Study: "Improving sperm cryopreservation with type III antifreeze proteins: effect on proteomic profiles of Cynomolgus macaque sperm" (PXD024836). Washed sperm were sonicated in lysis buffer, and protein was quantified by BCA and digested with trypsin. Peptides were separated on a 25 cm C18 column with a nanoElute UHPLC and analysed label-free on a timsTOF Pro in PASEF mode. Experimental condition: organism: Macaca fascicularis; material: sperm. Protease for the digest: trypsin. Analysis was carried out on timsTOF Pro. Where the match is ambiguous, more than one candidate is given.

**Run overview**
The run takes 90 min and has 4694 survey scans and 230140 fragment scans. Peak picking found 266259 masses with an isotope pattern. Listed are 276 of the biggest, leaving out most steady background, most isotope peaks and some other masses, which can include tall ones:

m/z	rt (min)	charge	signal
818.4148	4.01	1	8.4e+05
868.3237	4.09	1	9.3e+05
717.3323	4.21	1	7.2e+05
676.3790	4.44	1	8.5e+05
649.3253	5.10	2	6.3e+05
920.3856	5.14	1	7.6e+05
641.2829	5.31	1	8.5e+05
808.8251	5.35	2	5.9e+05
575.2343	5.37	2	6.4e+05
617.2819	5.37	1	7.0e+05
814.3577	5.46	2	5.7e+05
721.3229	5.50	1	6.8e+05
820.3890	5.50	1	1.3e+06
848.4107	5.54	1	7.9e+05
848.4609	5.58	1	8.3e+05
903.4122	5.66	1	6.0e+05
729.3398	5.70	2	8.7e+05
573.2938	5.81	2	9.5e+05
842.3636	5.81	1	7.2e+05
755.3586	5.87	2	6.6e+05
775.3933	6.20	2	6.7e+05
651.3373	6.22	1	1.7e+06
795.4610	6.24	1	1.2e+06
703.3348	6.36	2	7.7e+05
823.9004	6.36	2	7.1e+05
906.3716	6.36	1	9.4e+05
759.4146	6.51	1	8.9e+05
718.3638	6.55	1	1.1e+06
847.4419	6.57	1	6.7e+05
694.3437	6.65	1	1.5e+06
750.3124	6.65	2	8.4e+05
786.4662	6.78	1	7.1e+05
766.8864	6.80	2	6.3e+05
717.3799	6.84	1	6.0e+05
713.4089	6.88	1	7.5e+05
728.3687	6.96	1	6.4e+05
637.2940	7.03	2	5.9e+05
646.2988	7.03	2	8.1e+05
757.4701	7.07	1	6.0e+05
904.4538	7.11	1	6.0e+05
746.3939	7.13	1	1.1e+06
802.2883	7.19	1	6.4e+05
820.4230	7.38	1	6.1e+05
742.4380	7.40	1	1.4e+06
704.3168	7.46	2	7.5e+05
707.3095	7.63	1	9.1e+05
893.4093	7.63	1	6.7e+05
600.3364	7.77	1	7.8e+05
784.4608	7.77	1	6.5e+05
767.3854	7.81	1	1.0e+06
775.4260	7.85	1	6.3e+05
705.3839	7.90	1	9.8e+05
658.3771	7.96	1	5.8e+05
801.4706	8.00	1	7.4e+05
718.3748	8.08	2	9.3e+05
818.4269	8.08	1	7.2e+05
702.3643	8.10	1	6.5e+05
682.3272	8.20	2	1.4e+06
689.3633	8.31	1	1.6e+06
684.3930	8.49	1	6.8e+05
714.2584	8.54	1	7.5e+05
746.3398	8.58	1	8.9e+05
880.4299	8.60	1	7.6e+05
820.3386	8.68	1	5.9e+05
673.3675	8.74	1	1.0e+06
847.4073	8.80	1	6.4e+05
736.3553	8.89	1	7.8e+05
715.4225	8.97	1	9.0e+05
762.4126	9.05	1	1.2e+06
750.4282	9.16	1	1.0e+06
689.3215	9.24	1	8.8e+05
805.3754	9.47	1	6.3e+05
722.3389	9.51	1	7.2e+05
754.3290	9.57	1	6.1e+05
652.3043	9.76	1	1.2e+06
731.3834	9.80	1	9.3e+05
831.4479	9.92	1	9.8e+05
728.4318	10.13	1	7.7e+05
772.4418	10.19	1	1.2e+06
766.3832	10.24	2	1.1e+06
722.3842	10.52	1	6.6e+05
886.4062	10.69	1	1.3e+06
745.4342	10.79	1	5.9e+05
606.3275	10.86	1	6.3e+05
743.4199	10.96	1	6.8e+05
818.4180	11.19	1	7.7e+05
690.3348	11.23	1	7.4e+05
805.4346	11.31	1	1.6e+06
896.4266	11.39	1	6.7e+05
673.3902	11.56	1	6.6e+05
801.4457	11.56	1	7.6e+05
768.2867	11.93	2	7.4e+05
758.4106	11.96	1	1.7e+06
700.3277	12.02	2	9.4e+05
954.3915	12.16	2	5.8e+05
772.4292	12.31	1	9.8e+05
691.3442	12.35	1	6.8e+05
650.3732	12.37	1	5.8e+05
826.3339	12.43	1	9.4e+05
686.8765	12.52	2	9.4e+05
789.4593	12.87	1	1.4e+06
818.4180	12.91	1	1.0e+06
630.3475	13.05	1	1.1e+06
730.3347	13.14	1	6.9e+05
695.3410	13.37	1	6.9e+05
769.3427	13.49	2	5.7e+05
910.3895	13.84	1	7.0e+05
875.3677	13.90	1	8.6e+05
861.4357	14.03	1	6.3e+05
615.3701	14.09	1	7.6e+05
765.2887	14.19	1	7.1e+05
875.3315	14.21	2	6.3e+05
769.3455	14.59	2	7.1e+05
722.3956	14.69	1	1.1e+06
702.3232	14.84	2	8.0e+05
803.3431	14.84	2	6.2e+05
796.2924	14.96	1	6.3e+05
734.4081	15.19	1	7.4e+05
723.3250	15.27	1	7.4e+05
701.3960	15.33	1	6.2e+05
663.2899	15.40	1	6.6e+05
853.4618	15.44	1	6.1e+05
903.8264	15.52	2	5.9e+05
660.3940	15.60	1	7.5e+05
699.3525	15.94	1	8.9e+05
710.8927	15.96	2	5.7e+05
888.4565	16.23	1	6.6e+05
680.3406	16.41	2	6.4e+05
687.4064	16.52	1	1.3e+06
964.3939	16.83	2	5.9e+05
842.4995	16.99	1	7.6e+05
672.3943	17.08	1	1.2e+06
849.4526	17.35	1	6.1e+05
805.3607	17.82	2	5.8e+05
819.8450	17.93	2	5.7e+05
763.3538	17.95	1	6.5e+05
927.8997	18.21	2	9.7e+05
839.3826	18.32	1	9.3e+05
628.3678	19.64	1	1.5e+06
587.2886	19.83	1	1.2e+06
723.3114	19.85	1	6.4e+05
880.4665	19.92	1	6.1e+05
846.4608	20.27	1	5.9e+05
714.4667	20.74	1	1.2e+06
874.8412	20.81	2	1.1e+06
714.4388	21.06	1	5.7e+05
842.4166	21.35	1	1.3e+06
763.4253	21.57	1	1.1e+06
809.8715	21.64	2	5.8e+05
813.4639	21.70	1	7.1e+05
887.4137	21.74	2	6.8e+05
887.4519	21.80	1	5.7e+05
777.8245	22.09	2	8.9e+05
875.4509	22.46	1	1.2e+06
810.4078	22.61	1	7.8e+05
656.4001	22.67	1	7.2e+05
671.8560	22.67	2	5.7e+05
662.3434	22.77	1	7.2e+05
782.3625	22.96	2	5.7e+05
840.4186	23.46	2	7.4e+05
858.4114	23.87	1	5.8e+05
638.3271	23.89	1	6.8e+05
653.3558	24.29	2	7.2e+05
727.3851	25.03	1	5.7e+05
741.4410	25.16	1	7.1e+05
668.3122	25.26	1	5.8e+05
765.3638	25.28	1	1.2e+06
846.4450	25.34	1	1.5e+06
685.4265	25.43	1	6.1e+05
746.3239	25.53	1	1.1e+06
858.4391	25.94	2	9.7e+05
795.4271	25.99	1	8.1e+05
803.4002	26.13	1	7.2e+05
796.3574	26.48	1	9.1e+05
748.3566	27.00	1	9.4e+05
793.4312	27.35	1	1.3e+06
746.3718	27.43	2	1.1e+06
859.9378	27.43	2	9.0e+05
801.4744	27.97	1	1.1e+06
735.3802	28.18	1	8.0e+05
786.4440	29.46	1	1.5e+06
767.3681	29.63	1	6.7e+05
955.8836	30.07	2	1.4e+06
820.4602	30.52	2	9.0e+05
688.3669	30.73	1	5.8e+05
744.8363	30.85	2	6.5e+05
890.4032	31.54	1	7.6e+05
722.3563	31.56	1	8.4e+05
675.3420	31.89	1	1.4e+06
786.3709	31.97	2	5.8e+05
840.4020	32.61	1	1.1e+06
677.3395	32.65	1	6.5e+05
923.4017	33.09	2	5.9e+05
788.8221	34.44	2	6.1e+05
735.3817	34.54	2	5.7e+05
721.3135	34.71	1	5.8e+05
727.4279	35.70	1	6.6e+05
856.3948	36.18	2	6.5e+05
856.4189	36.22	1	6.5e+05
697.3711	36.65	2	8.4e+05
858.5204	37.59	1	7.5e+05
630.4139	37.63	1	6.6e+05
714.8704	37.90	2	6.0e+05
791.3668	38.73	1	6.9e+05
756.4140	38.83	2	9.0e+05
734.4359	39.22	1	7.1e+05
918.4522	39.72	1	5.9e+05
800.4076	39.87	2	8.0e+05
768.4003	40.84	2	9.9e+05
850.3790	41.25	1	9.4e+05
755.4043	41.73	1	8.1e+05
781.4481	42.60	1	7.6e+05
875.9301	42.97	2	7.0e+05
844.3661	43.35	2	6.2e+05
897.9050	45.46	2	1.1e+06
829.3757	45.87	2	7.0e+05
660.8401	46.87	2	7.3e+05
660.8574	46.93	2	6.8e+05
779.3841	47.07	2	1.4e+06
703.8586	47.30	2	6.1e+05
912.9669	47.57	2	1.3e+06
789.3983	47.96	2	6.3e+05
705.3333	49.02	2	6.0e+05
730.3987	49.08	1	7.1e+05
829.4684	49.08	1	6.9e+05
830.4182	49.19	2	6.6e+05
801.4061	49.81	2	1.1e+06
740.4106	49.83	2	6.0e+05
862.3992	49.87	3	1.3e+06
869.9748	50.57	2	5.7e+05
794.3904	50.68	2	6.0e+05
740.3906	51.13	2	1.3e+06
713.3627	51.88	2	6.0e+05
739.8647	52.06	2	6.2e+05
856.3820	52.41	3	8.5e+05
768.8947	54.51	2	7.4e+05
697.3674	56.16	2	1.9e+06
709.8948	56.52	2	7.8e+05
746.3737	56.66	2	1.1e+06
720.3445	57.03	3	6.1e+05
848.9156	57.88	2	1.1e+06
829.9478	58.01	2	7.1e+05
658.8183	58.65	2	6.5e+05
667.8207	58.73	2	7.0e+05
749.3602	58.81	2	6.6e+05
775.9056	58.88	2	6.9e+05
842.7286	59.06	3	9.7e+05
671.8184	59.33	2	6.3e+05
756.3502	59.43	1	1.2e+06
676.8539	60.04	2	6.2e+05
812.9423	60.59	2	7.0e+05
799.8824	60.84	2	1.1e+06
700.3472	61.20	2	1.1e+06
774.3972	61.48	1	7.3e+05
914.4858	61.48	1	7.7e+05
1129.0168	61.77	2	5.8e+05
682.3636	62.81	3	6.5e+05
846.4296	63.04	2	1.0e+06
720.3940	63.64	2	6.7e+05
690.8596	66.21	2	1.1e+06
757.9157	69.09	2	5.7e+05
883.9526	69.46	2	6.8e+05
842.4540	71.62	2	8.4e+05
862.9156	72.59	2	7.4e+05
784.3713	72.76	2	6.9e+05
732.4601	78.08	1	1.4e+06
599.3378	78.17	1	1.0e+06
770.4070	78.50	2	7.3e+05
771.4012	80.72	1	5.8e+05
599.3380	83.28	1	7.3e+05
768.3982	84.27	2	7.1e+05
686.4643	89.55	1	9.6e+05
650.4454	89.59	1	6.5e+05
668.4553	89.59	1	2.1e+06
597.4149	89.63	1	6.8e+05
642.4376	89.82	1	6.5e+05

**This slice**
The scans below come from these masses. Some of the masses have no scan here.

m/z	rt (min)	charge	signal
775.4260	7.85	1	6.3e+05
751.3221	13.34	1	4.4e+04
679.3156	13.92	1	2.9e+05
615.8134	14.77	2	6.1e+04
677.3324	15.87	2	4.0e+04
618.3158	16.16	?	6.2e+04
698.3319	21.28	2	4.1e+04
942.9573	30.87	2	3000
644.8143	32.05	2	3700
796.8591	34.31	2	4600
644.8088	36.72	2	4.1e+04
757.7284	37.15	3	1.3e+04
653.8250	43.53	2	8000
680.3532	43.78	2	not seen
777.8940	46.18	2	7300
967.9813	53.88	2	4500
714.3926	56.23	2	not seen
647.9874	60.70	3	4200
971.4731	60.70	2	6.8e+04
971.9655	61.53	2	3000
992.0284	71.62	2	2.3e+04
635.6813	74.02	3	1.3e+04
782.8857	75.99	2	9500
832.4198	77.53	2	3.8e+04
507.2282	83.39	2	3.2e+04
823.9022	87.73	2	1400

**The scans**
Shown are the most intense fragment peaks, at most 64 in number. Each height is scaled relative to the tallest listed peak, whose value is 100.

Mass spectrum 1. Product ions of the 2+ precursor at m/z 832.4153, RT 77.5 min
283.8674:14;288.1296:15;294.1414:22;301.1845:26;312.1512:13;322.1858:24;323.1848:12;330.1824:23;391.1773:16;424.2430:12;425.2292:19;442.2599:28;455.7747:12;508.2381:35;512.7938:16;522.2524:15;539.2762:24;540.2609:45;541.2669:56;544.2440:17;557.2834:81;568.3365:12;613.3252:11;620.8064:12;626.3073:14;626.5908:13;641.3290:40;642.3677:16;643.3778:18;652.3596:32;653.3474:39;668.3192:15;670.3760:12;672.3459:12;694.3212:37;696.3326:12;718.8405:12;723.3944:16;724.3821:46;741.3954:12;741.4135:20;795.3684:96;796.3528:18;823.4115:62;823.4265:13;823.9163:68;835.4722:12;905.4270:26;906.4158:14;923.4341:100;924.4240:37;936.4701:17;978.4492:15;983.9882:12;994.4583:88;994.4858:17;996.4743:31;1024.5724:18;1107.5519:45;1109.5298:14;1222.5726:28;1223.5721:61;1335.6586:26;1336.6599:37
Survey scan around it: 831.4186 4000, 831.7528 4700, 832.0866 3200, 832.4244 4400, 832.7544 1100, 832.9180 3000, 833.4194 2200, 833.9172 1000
First choice: QSLLDLAQTWGEFR [0.99]
Labelled peaks: y7 at 923.4341; y6 at 795.3684; b5 at 557.2834; parent-NH3++ at 823.9163; b7-NH3 at 724.3821; b5-NH3 at 540.2609; y9 at 1107.5519; b6-NH3 at 653.3474; y11 iso1 at 1336.6599; y5 at 694.3212; y4 at 508.2381; b6-H2O at 652.3596; b4 at 442.2599; y10 at 1222.5726; a3 at 301.1845; y7-H2O at 905.4270; y11 at 1335.6586; b5-H2O at 539.2762; y2 at 322.1858; b7 at 741.4135; b4-NH3 at 425.2292; y8 at 994.4858; b7-H2O at 723.3944; internal-TW at 288.1296; y7-NH3 at 906.4158; parent-H2O++ at 823.4265; b3-NH3 at 312.1512; b6 at 670.3760

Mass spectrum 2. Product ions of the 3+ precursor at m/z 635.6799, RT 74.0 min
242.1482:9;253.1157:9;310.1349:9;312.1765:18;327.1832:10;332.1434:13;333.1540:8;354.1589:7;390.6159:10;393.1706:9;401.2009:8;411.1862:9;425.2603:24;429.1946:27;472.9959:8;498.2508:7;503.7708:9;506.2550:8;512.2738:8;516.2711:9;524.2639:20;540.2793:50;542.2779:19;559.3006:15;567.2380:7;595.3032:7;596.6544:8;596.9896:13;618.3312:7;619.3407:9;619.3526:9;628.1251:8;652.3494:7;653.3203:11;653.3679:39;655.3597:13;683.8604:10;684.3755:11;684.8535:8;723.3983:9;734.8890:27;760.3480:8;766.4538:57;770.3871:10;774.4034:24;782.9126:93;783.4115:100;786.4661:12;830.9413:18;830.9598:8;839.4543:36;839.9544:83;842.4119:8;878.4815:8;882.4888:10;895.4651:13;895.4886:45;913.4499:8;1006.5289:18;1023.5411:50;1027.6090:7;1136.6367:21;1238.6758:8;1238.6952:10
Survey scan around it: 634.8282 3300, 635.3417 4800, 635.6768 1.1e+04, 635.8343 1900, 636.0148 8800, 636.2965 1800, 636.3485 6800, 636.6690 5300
First choice: VQLPTETLQELLDLHR [0.99]
Labelled peaks: y13++ iso1 at 783.4115; y13++ at 782.9126; y6 at 766.4538; y4 at 540.2793; y8 at 1023.5411; y7 at 895.4886; y5 at 653.3679; y14++ at 839.4543; internal-PTET at 429.1946; y13-NH3++ at 774.4034; y3 at 425.2603; y9 at 1136.6367; internal-PTETL at 542.2779; y14-NH3++ at 830.9413; y8-NH3 at 1006.5289; y2 at 312.1765; internal-TET at 332.1434; y5++ at 327.1832; y11++ at 683.8604; b8 at 882.4888; internal-QL at 242.1482; y10++ at 619.3526; y8-NH3++ at 503.7708; y8++ at 512.2738; y7-NH3 at 878.4815

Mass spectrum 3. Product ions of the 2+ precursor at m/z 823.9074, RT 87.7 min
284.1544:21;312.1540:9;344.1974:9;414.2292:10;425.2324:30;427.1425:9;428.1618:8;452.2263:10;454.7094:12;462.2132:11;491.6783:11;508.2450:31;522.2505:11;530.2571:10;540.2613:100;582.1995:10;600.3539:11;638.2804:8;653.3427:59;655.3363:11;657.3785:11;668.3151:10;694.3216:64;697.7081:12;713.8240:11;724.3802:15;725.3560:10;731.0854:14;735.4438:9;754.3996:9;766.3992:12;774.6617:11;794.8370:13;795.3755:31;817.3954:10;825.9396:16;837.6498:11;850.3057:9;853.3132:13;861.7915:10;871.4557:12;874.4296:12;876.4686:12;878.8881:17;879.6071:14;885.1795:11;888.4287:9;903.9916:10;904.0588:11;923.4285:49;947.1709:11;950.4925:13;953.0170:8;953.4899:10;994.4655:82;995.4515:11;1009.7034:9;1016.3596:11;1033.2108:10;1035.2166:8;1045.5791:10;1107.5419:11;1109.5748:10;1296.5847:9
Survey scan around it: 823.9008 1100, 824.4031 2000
Against scan 1, this peptide measures about 17.02 Da lighter. Shared peaks include that scan's y4, y5, y6, y7, y8 and y9. Shifted by that mass: scan 1's b5 to 540.2613.
First choice: [Gln->pyro-Glu]-QSLLDLAQTWGEFR [0.99]
Labelled peaks: b5 at 540.2613; y8 at 994.4655; y5 at 694.3216; b6 at 653.3427; y7 at 923.4285; y4 at 508.2450; y6 at 795.3755; b4 at 425.2324; a3 at 284.1544; b7 at 724.3802; b5-H2O at 522.2505; y7++ at 462.2132; y9 at 1107.5419; b9 at 953.4899; internal-LAQT at 414.2292; b3 at 312.1540

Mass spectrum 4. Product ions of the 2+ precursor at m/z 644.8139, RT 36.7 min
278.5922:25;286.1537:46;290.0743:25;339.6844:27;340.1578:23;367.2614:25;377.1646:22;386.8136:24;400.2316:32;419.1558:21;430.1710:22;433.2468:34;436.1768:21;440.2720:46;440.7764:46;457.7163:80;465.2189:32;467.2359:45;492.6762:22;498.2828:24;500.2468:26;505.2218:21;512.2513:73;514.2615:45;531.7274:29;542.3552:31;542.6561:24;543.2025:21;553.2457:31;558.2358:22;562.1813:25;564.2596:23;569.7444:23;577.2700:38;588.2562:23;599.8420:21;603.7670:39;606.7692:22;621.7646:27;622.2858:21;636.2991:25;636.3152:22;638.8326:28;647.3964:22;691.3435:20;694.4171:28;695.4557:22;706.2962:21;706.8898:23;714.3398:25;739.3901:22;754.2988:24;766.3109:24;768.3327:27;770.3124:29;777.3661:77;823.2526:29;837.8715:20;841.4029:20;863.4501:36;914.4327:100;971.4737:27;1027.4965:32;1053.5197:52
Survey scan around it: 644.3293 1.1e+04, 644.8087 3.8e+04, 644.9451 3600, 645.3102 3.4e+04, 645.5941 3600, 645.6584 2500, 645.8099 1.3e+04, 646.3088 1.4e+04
First choice: FNIHSLEWDK [0.45]
Labelled peaks: y7 at 914.4327; y7++ at 457.7163; y6 at 777.3661; b8++ at 514.2615; y4 at 577.2700; b8 at 1027.4965; parent-NH3++ at 636.2991

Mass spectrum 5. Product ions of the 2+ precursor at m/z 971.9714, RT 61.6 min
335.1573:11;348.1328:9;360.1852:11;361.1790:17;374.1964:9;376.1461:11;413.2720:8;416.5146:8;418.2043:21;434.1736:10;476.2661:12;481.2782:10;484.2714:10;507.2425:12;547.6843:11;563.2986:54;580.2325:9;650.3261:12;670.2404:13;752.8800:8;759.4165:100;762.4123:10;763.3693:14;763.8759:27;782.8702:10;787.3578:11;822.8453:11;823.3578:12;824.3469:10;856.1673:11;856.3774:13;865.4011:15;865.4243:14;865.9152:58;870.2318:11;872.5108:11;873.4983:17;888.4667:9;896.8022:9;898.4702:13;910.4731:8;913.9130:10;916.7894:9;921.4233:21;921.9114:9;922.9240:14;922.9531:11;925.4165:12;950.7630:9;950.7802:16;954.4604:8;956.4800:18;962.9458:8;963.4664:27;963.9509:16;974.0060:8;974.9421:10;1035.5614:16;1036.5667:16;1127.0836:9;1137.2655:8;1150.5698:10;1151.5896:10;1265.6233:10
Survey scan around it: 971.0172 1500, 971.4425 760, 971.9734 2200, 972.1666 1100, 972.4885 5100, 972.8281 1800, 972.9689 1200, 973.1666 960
First choice: VNFGPYDN[Deamidated]YIPVSELSK [0.98]
Labelled peaks: y7 at 759.4165; y5 at 563.2986; parent-NH3++ at 963.4664; b4 at 418.2043; b3 at 361.1790; y9 iso1 at 1036.5667; y9 at 1035.5614; y13++ at 763.3693; y15++ at 865.4243; y4 at 476.2661; internal-PYD at 376.1461; y8 at 872.5108; y11 at 1265.6233; y14-H2O++ at 782.8702; y16-NH3++ at 913.9130

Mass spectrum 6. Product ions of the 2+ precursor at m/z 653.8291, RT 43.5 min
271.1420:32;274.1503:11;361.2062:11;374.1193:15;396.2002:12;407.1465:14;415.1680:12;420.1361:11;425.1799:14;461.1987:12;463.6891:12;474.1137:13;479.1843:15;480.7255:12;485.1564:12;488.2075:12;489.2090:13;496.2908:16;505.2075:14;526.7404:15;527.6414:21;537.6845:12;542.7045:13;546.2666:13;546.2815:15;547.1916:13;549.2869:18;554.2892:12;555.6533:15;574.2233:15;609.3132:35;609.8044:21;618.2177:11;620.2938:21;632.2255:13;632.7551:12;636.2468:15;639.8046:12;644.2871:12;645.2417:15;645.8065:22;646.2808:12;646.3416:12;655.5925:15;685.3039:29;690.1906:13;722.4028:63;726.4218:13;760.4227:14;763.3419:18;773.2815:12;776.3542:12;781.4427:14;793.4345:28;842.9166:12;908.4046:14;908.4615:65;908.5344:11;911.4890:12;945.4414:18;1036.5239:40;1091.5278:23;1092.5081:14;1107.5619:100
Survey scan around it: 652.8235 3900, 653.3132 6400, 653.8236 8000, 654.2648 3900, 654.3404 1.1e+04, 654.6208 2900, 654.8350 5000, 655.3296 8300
First choice: AQAQDALDALYK [0.99]
Labelled peaks: y10 at 1107.5619; y8 at 908.4615; y6 at 722.4028; y9 at 1036.5239; y5 at 609.3132; b3 at 271.1420; y7 at 793.4345; y11-NH3++ at 609.8044; y10++ at 554.2892

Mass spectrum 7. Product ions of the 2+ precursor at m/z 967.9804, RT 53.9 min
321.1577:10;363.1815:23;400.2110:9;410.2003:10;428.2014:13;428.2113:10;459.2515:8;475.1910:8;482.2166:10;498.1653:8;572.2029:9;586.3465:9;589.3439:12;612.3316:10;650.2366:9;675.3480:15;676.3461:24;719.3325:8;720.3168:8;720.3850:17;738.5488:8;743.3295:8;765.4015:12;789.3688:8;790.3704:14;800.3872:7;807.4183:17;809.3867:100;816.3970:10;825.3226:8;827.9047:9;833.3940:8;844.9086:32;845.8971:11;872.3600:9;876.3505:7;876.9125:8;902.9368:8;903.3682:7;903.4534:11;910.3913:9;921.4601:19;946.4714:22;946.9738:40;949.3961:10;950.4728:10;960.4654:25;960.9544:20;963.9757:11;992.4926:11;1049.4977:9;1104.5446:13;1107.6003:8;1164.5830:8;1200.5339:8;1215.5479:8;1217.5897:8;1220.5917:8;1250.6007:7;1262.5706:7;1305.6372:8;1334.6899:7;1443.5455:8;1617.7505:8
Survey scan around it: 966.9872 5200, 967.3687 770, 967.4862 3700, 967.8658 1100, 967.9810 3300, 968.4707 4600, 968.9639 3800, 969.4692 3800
First choice: LQADIAC[Carbamidomethyl]K[Carbamyl]ANSMLLDTK [0.90]
Labelled peaks: y3 at 363.1815; y8 at 921.4601; y6 at 720.3850; y7 at 807.4183; y5 at 589.3439; y8-H2O at 903.4534; y9 at 992.4926; b4 at 428.2113; b6 at 612.3316; b4-H2O at 410.2003; a4 at 400.2110; b11 at 1215.5479

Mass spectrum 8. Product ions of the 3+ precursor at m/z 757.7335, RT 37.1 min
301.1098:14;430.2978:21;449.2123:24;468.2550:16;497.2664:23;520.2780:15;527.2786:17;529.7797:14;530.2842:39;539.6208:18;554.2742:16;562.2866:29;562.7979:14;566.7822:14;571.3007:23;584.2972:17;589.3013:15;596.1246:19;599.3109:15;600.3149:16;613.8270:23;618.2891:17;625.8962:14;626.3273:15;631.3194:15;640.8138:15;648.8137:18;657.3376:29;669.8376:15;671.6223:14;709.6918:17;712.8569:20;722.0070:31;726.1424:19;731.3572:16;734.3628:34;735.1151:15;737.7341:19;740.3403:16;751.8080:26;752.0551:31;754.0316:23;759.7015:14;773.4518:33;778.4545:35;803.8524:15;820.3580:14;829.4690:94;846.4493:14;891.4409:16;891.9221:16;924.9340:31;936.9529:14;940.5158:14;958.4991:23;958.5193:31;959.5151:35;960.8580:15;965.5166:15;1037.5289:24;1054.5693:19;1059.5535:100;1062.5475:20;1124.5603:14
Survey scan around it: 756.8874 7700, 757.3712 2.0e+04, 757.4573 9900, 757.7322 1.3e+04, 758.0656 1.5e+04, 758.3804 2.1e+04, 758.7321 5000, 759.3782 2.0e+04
First choice: IIIHEK[Carbamyl]YNSATEGNDIALVK [0.35]
Labelled peaks: y10 at 1059.5535; y8 at 829.4690; y10++ at 530.2842; y9 iso1 at 959.5151; y9 at 958.5193; parent-NH3+++ at 752.0551; b9-H2O++ at 562.2866; b11++ at 657.3376; internal-K[Carbamyl]YN at 449.2123; b8-NH3 at 1037.5289; b9++ at 571.3007; y4 at 430.2978; b12-H2O++ at 712.8569; b8 at 1054.5693; b11-NH3++ at 648.8137; y12-H2O++ at 600.3149; b7 at 940.5158; internal-EGN at 301.1098; b9-NH3 at 1124.5603

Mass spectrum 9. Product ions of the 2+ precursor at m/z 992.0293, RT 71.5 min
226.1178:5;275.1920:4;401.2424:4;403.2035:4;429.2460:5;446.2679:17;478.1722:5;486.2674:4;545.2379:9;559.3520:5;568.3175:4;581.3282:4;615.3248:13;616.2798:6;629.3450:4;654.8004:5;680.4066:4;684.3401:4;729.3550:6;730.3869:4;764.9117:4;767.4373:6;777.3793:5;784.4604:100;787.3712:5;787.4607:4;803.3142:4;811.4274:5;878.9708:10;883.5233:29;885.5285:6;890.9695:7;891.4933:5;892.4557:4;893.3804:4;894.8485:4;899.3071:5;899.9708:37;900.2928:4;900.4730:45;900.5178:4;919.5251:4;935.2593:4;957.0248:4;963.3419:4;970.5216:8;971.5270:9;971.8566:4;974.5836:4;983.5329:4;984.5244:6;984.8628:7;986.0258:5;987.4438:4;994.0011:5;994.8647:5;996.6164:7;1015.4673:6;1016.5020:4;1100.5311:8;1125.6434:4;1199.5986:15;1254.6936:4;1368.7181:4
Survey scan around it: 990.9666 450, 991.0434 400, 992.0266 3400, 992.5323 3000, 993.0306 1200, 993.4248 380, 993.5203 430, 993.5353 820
First choice: ALPFWNEEIVPQIK[Carbamyl]AGK [0.50]; or ALPFWNEEIVPQIKAGK[Carbamyl] [0.40]
These differ only in where the modification sits.
Labelled peaks for the first candidate: y7 at 784.4604; y15++ iso1 at 900.4730; y15++ at 899.9708; y8 at 883.5233; y4 at 446.2679; b10 at 1199.5986; b5 at 615.3248; b9 at 1100.5311; y15-H2O++ at 890.9695; y9 at 996.6164; y7-NH3 at 767.4373; internal-PQ at 226.1178; b4 at 429.2460; y5 at 559.3520; y11 at 1254.6936; b8 at 987.4438; y10 at 1125.6434

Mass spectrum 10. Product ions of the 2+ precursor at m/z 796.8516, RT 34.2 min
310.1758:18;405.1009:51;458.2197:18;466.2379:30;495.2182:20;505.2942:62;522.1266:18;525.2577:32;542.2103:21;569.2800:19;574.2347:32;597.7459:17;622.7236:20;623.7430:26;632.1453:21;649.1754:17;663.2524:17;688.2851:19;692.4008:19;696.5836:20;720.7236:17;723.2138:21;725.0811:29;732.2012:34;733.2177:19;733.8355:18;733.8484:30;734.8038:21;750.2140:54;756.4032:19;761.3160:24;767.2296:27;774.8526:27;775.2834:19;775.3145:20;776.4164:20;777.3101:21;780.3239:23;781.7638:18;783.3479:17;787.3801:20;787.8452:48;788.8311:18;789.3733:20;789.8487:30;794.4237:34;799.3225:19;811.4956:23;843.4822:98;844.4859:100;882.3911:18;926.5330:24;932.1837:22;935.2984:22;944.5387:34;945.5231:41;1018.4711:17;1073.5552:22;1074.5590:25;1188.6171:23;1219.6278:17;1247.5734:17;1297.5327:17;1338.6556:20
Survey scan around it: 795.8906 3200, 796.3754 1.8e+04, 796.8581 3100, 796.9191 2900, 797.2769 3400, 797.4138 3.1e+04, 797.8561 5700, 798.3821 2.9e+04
First choice: C[Carbamidomethyl]EDDETPGALSGLTK [0.65]
Labelled peaks: y9 iso1 at 844.4859; y9 at 843.4822; y5 at 505.2942; b6 at 750.2140; b3 at 405.1009; parent-H2O++ at 787.8452; b6-H2O at 732.2012; y10 at 944.5387; y11 iso1 at 1074.5590; y10-H2O at 926.5330; y12 at 1188.6171; y11 at 1073.5552; b5 at 649.1754

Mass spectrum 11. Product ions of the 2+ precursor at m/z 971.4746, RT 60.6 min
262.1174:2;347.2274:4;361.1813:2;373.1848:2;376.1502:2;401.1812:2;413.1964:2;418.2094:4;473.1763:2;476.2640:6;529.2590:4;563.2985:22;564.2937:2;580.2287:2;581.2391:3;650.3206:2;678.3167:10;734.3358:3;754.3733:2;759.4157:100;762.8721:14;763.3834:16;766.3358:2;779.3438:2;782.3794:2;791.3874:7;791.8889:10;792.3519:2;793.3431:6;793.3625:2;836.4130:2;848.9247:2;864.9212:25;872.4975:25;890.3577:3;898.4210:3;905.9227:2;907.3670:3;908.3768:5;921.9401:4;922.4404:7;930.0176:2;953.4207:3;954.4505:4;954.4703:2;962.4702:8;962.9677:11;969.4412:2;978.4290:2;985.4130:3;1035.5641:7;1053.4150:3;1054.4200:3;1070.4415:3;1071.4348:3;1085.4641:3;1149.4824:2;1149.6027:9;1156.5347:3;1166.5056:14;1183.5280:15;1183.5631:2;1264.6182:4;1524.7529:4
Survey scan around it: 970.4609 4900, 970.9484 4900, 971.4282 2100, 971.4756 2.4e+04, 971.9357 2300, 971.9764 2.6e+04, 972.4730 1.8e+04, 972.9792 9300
Against scan 5, this peptide measures about 0.99 Da lighter. The peaks in common include scan 5's b3, b4, y4, y5, y7, y8 and y9. Shifted by that mass, divided by the ion's charge: scan 5's y11 to 1264.6182, y13++ to 762.8721, y15++ to 864.9212.
First choice: VNFGPYDNYIPVSELSK [0.99]
Labelled peaks: y7 at 759.4157; y15++ at 864.9212; y8 at 872.4975; y5 at 563.2985; b10 at 1183.5280; b10-NH3 at 1166.5056; y13++ at 762.8721; parent-NH3++ at 962.9677; y14++ iso1 at 791.8889; b6 at 678.3167; y10 at 1149.6027; parent-H2O++ at 962.4702; y16++ iso1 at 922.4404; y9 at 1035.5641; y14++ at 791.3874; b7 at 793.3431; y4 at 476.2640; y3 at 347.2274; y11 at 1264.6182; b4 at 418.2094; y13 at 1524.7529; y16++ at 921.9401; b9-NH3 iso1 at 1054.4200; b8 at 907.3670; b8-NH3 at 890.3577; b9 at 1070.4415; b9-NH3 at 1053.4150; a6 at 650.3206; b4-NH3 at 401.1812; internal-NF at 262.1174; internal-PVSE at 413.1964; internal-PYDNYI at 766.3358; b3 at 361.1813; y14-H2O++ at 782.3794; y13-NH3++ at 754.3733

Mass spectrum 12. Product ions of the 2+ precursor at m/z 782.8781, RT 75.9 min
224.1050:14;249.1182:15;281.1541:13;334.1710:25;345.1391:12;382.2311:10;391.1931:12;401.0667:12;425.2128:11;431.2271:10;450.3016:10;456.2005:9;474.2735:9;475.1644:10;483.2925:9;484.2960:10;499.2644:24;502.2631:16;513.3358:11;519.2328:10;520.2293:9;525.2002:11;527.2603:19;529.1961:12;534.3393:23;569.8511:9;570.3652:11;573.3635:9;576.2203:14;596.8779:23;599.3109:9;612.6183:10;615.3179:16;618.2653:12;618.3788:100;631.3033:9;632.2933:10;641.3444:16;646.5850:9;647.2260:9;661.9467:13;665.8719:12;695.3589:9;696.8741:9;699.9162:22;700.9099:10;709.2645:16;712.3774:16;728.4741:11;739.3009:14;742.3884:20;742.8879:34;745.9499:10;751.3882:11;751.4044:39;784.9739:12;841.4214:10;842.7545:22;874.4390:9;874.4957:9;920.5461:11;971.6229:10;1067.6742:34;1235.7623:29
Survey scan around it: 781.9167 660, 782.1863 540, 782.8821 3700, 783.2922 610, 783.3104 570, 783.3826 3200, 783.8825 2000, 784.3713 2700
First choice: no confident match

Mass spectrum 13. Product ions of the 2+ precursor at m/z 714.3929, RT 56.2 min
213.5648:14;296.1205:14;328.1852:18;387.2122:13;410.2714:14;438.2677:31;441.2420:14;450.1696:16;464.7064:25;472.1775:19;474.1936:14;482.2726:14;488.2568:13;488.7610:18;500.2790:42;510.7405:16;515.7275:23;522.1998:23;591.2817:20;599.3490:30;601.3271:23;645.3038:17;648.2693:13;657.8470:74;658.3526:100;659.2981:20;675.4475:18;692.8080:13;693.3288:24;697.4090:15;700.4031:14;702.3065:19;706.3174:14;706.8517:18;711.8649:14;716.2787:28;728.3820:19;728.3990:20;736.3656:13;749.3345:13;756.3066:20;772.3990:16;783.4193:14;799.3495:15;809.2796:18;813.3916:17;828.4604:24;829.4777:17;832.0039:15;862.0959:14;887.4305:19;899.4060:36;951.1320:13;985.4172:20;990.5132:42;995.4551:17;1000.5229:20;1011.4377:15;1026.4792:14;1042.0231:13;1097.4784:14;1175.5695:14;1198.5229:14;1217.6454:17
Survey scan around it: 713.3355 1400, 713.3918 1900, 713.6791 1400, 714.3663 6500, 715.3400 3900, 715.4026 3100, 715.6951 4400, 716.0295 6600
First choice: LPGGLYVEVPLDR [0.99]
Labelled peaks: y12++ iso1 at 658.3526; y12++ at 657.8470; y4 at 500.2790; y8 at 990.5132; b5 at 438.2677; y5 at 599.3490; b6 at 601.3271; y6 at 728.3990; internal-VEV at 328.1852; y11 at 1217.6454; b7 at 700.4031; y4-H2O at 482.2726; a5 at 410.2714

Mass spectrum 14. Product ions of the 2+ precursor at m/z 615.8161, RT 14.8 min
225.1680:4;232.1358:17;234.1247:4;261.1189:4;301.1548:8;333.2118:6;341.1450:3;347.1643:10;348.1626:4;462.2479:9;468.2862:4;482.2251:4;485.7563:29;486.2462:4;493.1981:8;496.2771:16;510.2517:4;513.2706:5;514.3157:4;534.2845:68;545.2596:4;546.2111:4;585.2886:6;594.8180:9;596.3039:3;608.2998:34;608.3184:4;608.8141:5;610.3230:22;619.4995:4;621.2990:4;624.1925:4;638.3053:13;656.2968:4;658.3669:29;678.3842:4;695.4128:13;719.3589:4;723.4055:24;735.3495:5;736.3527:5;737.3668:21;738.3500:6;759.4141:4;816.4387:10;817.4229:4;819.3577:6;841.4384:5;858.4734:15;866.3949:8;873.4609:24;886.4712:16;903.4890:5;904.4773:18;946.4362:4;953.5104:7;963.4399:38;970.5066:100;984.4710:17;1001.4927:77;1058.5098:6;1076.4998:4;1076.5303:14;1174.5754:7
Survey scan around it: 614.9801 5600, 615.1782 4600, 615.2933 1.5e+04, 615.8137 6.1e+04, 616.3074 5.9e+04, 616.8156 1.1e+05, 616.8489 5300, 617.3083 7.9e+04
First choice: YPPGGTPVEVSK [0.99]
Labelled peaks: y10 at 970.5066; y11++ at 534.2845; y10++ at 485.7563; y6 at 658.3669; y9 at 873.4609; y8 at 816.4387; y4 at 462.2479; y3 at 333.2118; y7 at 759.4141; b2 at 261.1189

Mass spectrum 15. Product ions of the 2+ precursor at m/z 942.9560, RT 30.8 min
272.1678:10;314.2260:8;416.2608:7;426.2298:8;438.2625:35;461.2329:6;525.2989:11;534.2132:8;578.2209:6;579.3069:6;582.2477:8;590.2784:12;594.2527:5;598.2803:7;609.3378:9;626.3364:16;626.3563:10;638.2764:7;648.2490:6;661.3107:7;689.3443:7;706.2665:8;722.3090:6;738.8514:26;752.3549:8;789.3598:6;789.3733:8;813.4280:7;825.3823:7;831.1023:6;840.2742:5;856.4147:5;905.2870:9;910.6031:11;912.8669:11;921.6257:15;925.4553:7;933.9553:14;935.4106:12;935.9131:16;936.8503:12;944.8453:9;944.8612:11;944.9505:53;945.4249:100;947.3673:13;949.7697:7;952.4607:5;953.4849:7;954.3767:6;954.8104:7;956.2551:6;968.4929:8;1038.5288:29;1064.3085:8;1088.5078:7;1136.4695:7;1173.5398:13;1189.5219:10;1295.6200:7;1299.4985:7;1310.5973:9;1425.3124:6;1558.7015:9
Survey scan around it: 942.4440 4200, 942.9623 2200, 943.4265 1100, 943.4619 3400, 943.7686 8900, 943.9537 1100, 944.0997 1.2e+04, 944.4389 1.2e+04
First choice: PQVLSTSSPAQQAENEAK [0.80]
Labelled peaks: b4 at 438.2625; parent-H2O++ at 933.9553; y5 at 590.2784; b5 at 525.2989; b6 at 626.3563; b10 at 968.4929; y7 at 789.3733; y6 at 661.3107; y4 at 461.2329

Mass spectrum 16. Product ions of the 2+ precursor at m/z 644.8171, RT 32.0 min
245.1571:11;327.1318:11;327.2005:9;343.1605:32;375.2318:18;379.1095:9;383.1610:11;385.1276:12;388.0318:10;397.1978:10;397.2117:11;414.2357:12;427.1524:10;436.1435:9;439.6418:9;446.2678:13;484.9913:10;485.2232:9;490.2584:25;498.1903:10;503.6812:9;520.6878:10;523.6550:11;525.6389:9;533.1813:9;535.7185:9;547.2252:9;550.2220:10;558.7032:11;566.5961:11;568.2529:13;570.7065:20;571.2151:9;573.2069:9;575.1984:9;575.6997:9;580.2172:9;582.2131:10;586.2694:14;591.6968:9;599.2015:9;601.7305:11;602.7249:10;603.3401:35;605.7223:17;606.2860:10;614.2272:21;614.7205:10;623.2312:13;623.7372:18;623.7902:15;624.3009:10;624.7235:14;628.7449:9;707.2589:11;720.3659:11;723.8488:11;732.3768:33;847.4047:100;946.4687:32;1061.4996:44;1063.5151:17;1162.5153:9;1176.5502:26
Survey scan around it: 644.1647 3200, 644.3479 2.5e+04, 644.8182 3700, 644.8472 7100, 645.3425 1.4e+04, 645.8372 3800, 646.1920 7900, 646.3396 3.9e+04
First choice: LNDVDELDLSR [0.99]
Labelled peaks: y7 at 847.4047; y9 at 1061.4996; y5 at 603.3401; y6 at 732.3768; y8 at 946.4687; b3 at 343.1605; y4 at 490.2584; y3 at 375.2318

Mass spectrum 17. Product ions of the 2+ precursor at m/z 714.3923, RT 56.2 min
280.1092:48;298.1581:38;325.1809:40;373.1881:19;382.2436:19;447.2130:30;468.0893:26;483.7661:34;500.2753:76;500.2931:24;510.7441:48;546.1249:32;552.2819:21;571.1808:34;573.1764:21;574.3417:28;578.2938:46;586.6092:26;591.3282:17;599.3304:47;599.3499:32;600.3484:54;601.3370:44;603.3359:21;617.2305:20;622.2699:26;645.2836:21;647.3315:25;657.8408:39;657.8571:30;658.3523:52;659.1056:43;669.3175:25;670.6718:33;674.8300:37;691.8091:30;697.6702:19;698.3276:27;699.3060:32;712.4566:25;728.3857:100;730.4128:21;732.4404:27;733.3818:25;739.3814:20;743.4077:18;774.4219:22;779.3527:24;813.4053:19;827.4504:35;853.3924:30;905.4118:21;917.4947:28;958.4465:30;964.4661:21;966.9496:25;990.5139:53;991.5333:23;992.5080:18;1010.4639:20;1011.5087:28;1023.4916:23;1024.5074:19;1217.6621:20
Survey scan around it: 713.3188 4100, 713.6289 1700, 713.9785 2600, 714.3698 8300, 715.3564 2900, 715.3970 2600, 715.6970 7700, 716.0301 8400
Same precursor as scan 13 and at about the same time. Recurring here: scan 13's b6, y4, y5, y6, y8, y11 and y12++.
First choice: LPGGLYVEVPLDR [0.99]
Labelled peaks: y6 at 728.3857; y4 at 500.2753; y8 at 990.5139; b6 at 601.3370; b4 at 325.1809; y7 at 827.4504; y5 at 599.3499; y12++ at 657.8571; y11 at 1217.6621

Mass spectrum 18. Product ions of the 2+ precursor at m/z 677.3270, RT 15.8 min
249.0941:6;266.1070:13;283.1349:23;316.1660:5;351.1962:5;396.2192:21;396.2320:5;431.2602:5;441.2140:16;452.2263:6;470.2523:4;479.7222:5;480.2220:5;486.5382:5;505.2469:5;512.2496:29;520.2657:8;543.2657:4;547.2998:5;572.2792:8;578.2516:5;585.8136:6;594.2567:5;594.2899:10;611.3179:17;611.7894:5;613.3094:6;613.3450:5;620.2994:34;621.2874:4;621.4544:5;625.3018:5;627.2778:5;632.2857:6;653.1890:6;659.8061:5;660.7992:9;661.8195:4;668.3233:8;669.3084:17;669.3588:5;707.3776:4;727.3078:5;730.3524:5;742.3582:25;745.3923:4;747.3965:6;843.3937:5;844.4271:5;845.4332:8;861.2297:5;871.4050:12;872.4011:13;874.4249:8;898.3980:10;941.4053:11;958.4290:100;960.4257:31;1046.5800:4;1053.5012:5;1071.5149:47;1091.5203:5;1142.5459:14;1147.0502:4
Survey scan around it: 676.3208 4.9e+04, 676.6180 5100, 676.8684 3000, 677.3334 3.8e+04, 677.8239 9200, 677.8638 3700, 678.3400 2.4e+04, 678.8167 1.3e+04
First choice: NPAISEMVAHER [0.99]
Labelled peaks: y8 at 958.4290; y9 at 1071.5149; y11++ at 620.2994; y4 at 512.2496; y6 at 742.3582; b3 at 283.1349; b4 at 396.2192; y5 at 611.3179; y3 at 441.2140; y10 at 1142.5459; y7 iso1 at 872.4011; b3-NH3 at 266.1070; y7 at 871.4050; y8-NH3 at 941.4053; parent-H2O++ at 668.3233; y9-H2O at 1053.5012; y8++ iso1 at 480.2220; y8++ at 479.7222; y11-NH3++ at 611.7894

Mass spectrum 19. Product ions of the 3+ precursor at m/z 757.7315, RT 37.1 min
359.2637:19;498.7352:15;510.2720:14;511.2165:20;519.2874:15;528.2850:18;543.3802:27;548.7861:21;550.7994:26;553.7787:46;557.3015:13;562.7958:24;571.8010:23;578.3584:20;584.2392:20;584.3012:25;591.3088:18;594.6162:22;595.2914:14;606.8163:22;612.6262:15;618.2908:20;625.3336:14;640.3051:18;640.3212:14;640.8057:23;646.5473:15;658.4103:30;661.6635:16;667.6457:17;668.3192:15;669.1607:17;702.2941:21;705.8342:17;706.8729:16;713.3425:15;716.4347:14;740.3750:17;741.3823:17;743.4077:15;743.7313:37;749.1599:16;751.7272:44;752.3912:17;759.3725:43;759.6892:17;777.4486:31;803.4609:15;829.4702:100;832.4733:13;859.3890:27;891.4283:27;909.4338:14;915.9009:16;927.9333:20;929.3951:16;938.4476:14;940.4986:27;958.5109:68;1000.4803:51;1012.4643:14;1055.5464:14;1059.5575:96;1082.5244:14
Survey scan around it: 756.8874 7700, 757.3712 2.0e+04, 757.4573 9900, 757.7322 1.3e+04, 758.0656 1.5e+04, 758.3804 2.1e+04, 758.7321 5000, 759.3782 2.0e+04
First choice: IIIHEK[Carbamyl]YNSATEGNDIALVK [0.35]
Labelled peaks: y8 at 829.4702; y10 at 1059.5575; y9 at 958.5109; parent-H2O+++ at 751.7272; b6 at 777.4486; y6 at 658.4103; y9-H2O at 940.4986; y5 at 543.3802; b10++ at 606.8163; y3 at 359.2637; b12-NH3++ at 713.3425

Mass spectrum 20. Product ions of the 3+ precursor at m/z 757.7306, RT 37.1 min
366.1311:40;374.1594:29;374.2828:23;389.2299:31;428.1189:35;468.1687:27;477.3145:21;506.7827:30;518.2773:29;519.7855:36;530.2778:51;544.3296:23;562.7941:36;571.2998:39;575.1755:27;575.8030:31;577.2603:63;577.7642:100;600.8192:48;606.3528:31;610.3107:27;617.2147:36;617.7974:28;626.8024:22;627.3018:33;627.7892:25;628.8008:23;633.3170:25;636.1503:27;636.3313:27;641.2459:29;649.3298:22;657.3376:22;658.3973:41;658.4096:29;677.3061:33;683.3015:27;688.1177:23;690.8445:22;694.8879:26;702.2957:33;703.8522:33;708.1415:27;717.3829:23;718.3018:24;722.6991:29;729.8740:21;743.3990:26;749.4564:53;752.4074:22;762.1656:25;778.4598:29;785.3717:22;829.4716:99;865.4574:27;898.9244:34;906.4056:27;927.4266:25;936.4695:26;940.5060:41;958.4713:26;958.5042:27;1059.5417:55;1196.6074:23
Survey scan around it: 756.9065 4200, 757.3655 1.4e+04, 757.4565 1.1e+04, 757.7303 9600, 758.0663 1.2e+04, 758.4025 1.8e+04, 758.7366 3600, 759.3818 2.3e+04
First choice: IIIHEK[Carbamyl]YNSATEGNDIALVK [0.40]
Labelled peaks: y8 at 829.4716; y10 at 1059.5417; y10++ at 530.2778; y9-H2O at 940.5060; b9++ at 571.2998; b9-NH3++ at 562.7941; b6++ at 389.2299; b5 at 606.3528; internal-NSAT at 374.1594; y6 at 658.4096; y9 at 958.5042; b11++ at 657.3376; b4 at 477.3145

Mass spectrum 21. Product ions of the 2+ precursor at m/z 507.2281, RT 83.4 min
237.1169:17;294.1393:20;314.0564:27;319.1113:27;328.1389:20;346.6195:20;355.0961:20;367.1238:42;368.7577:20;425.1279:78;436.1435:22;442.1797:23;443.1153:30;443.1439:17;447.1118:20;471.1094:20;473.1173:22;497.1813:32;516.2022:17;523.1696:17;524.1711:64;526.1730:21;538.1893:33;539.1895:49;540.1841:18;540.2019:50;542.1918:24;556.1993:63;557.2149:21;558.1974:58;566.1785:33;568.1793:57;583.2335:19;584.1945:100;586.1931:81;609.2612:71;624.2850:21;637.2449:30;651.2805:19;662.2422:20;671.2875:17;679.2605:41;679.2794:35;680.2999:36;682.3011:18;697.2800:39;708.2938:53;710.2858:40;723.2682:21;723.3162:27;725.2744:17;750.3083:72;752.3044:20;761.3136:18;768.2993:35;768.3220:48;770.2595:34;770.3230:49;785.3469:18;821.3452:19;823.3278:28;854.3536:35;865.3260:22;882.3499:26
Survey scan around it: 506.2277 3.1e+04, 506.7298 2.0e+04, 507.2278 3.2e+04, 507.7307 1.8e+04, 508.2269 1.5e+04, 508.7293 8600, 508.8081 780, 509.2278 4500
First choice: none found

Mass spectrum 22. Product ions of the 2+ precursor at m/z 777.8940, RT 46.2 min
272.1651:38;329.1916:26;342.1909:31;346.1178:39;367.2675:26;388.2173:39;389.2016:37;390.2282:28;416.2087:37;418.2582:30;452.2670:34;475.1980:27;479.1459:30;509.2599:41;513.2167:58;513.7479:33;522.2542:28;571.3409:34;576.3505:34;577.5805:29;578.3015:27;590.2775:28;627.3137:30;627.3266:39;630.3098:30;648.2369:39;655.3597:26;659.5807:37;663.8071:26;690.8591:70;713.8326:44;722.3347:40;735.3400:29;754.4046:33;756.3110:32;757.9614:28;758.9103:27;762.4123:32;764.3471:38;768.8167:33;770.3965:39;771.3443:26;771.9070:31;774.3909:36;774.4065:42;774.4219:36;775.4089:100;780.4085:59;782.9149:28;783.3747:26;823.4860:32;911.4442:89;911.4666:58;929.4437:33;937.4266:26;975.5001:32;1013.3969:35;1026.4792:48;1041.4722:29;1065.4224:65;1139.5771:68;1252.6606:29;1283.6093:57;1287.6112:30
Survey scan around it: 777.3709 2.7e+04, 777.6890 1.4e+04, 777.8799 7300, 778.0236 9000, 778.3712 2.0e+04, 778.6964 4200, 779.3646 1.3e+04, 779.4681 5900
First choice: SSQLIDHPYLEPR [0.99]
Labelled peaks: y11++ at 690.8591; y9 at 1139.5771; y7 at 911.4666; b11 at 1283.6093; y8 at 1026.4792; a4 at 388.2173; y2 at 272.1651; b7-NH3 at 764.3471; b4 at 416.2087; y6 at 774.4219; y8++ at 513.7479; b9 at 1041.4722; y10 at 1252.6606

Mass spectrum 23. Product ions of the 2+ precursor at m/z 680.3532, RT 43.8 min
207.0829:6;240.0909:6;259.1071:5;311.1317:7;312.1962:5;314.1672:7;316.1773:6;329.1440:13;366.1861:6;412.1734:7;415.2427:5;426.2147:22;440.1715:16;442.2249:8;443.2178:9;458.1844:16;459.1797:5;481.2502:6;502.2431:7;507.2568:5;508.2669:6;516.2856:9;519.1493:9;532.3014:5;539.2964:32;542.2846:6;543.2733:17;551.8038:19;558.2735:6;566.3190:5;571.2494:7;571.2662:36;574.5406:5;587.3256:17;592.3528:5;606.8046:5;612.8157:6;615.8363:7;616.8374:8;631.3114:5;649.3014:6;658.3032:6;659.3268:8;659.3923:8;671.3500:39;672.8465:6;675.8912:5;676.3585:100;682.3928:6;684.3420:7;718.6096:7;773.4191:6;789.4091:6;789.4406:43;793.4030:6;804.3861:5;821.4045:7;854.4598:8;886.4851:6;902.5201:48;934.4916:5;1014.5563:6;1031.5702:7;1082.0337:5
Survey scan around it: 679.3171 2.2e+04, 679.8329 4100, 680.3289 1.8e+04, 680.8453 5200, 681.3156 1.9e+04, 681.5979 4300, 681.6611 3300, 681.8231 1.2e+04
First choice: EGAAELIHLNHR [0.99]
Labelled peaks: y5 at 676.3585; y7 at 902.5201; y6 at 789.4406; parent-H2O++ at 671.3500; b6 at 571.2662; y4 at 539.2964; y3 at 426.2147; y9++ at 551.8038; a6 at 543.2733; y10++ at 587.3256; b5 at 458.1844; b5-H2O at 440.1715; b4 at 329.1440; y8++ at 516.2856; y5-NH3 at 659.3268; b7 at 684.3420; b8 at 821.4045; b4-H2O at 311.1317; internal-AEL at 314.1672; y11++ at 615.8363; y8 at 1031.5702; b3-H2O at 240.0909; y8-NH3 at 1014.5563; b9 at 934.4916

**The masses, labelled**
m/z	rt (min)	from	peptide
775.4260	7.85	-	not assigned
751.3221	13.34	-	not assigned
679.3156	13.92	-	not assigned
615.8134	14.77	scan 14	YPPGGTPVEVSK
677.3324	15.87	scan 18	NPAISEMVAHER
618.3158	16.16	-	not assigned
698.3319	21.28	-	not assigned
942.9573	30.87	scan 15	PQVLSTSSPAQQAENEAK (uncertain)
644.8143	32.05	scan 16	LNDVDELDLSR
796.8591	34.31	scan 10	C[Carbamidomethyl]EDDETPGALSGLTK (uncertain)
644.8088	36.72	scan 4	FNIHSLEWDK (only a guess)
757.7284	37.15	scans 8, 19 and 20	IIIHEK[Carbamyl]YNSATEGNDIALVK (only a guess)
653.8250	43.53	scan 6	AQAQDALDALYK
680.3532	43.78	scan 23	EGAAELIHLNHR
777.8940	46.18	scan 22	SSQLIDHPYLEPR
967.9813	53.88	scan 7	LQADIAC[Carbamidomethyl]K[Carbamyl]ANSMLLDTK
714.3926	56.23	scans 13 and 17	LPGGLYVEVPLDR
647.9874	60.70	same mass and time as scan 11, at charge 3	VNFGPYDNYIPVSELSK
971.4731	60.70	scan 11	VNFGPYDNYIPVSELSK
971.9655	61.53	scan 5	VNFGPYDN[Deamidated]YIPVSELSK
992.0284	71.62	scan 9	ALPFWNEEIVPQIK[Carbamyl]AGK (site uncertain)
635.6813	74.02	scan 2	VQLPTETLQELLDLHR
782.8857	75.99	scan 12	not assigned
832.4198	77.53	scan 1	QSLLDLAQTWGEFR
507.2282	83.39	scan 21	not assigned
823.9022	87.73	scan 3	[Gln->pyro-Glu]-QSLLDLAQTWGEFR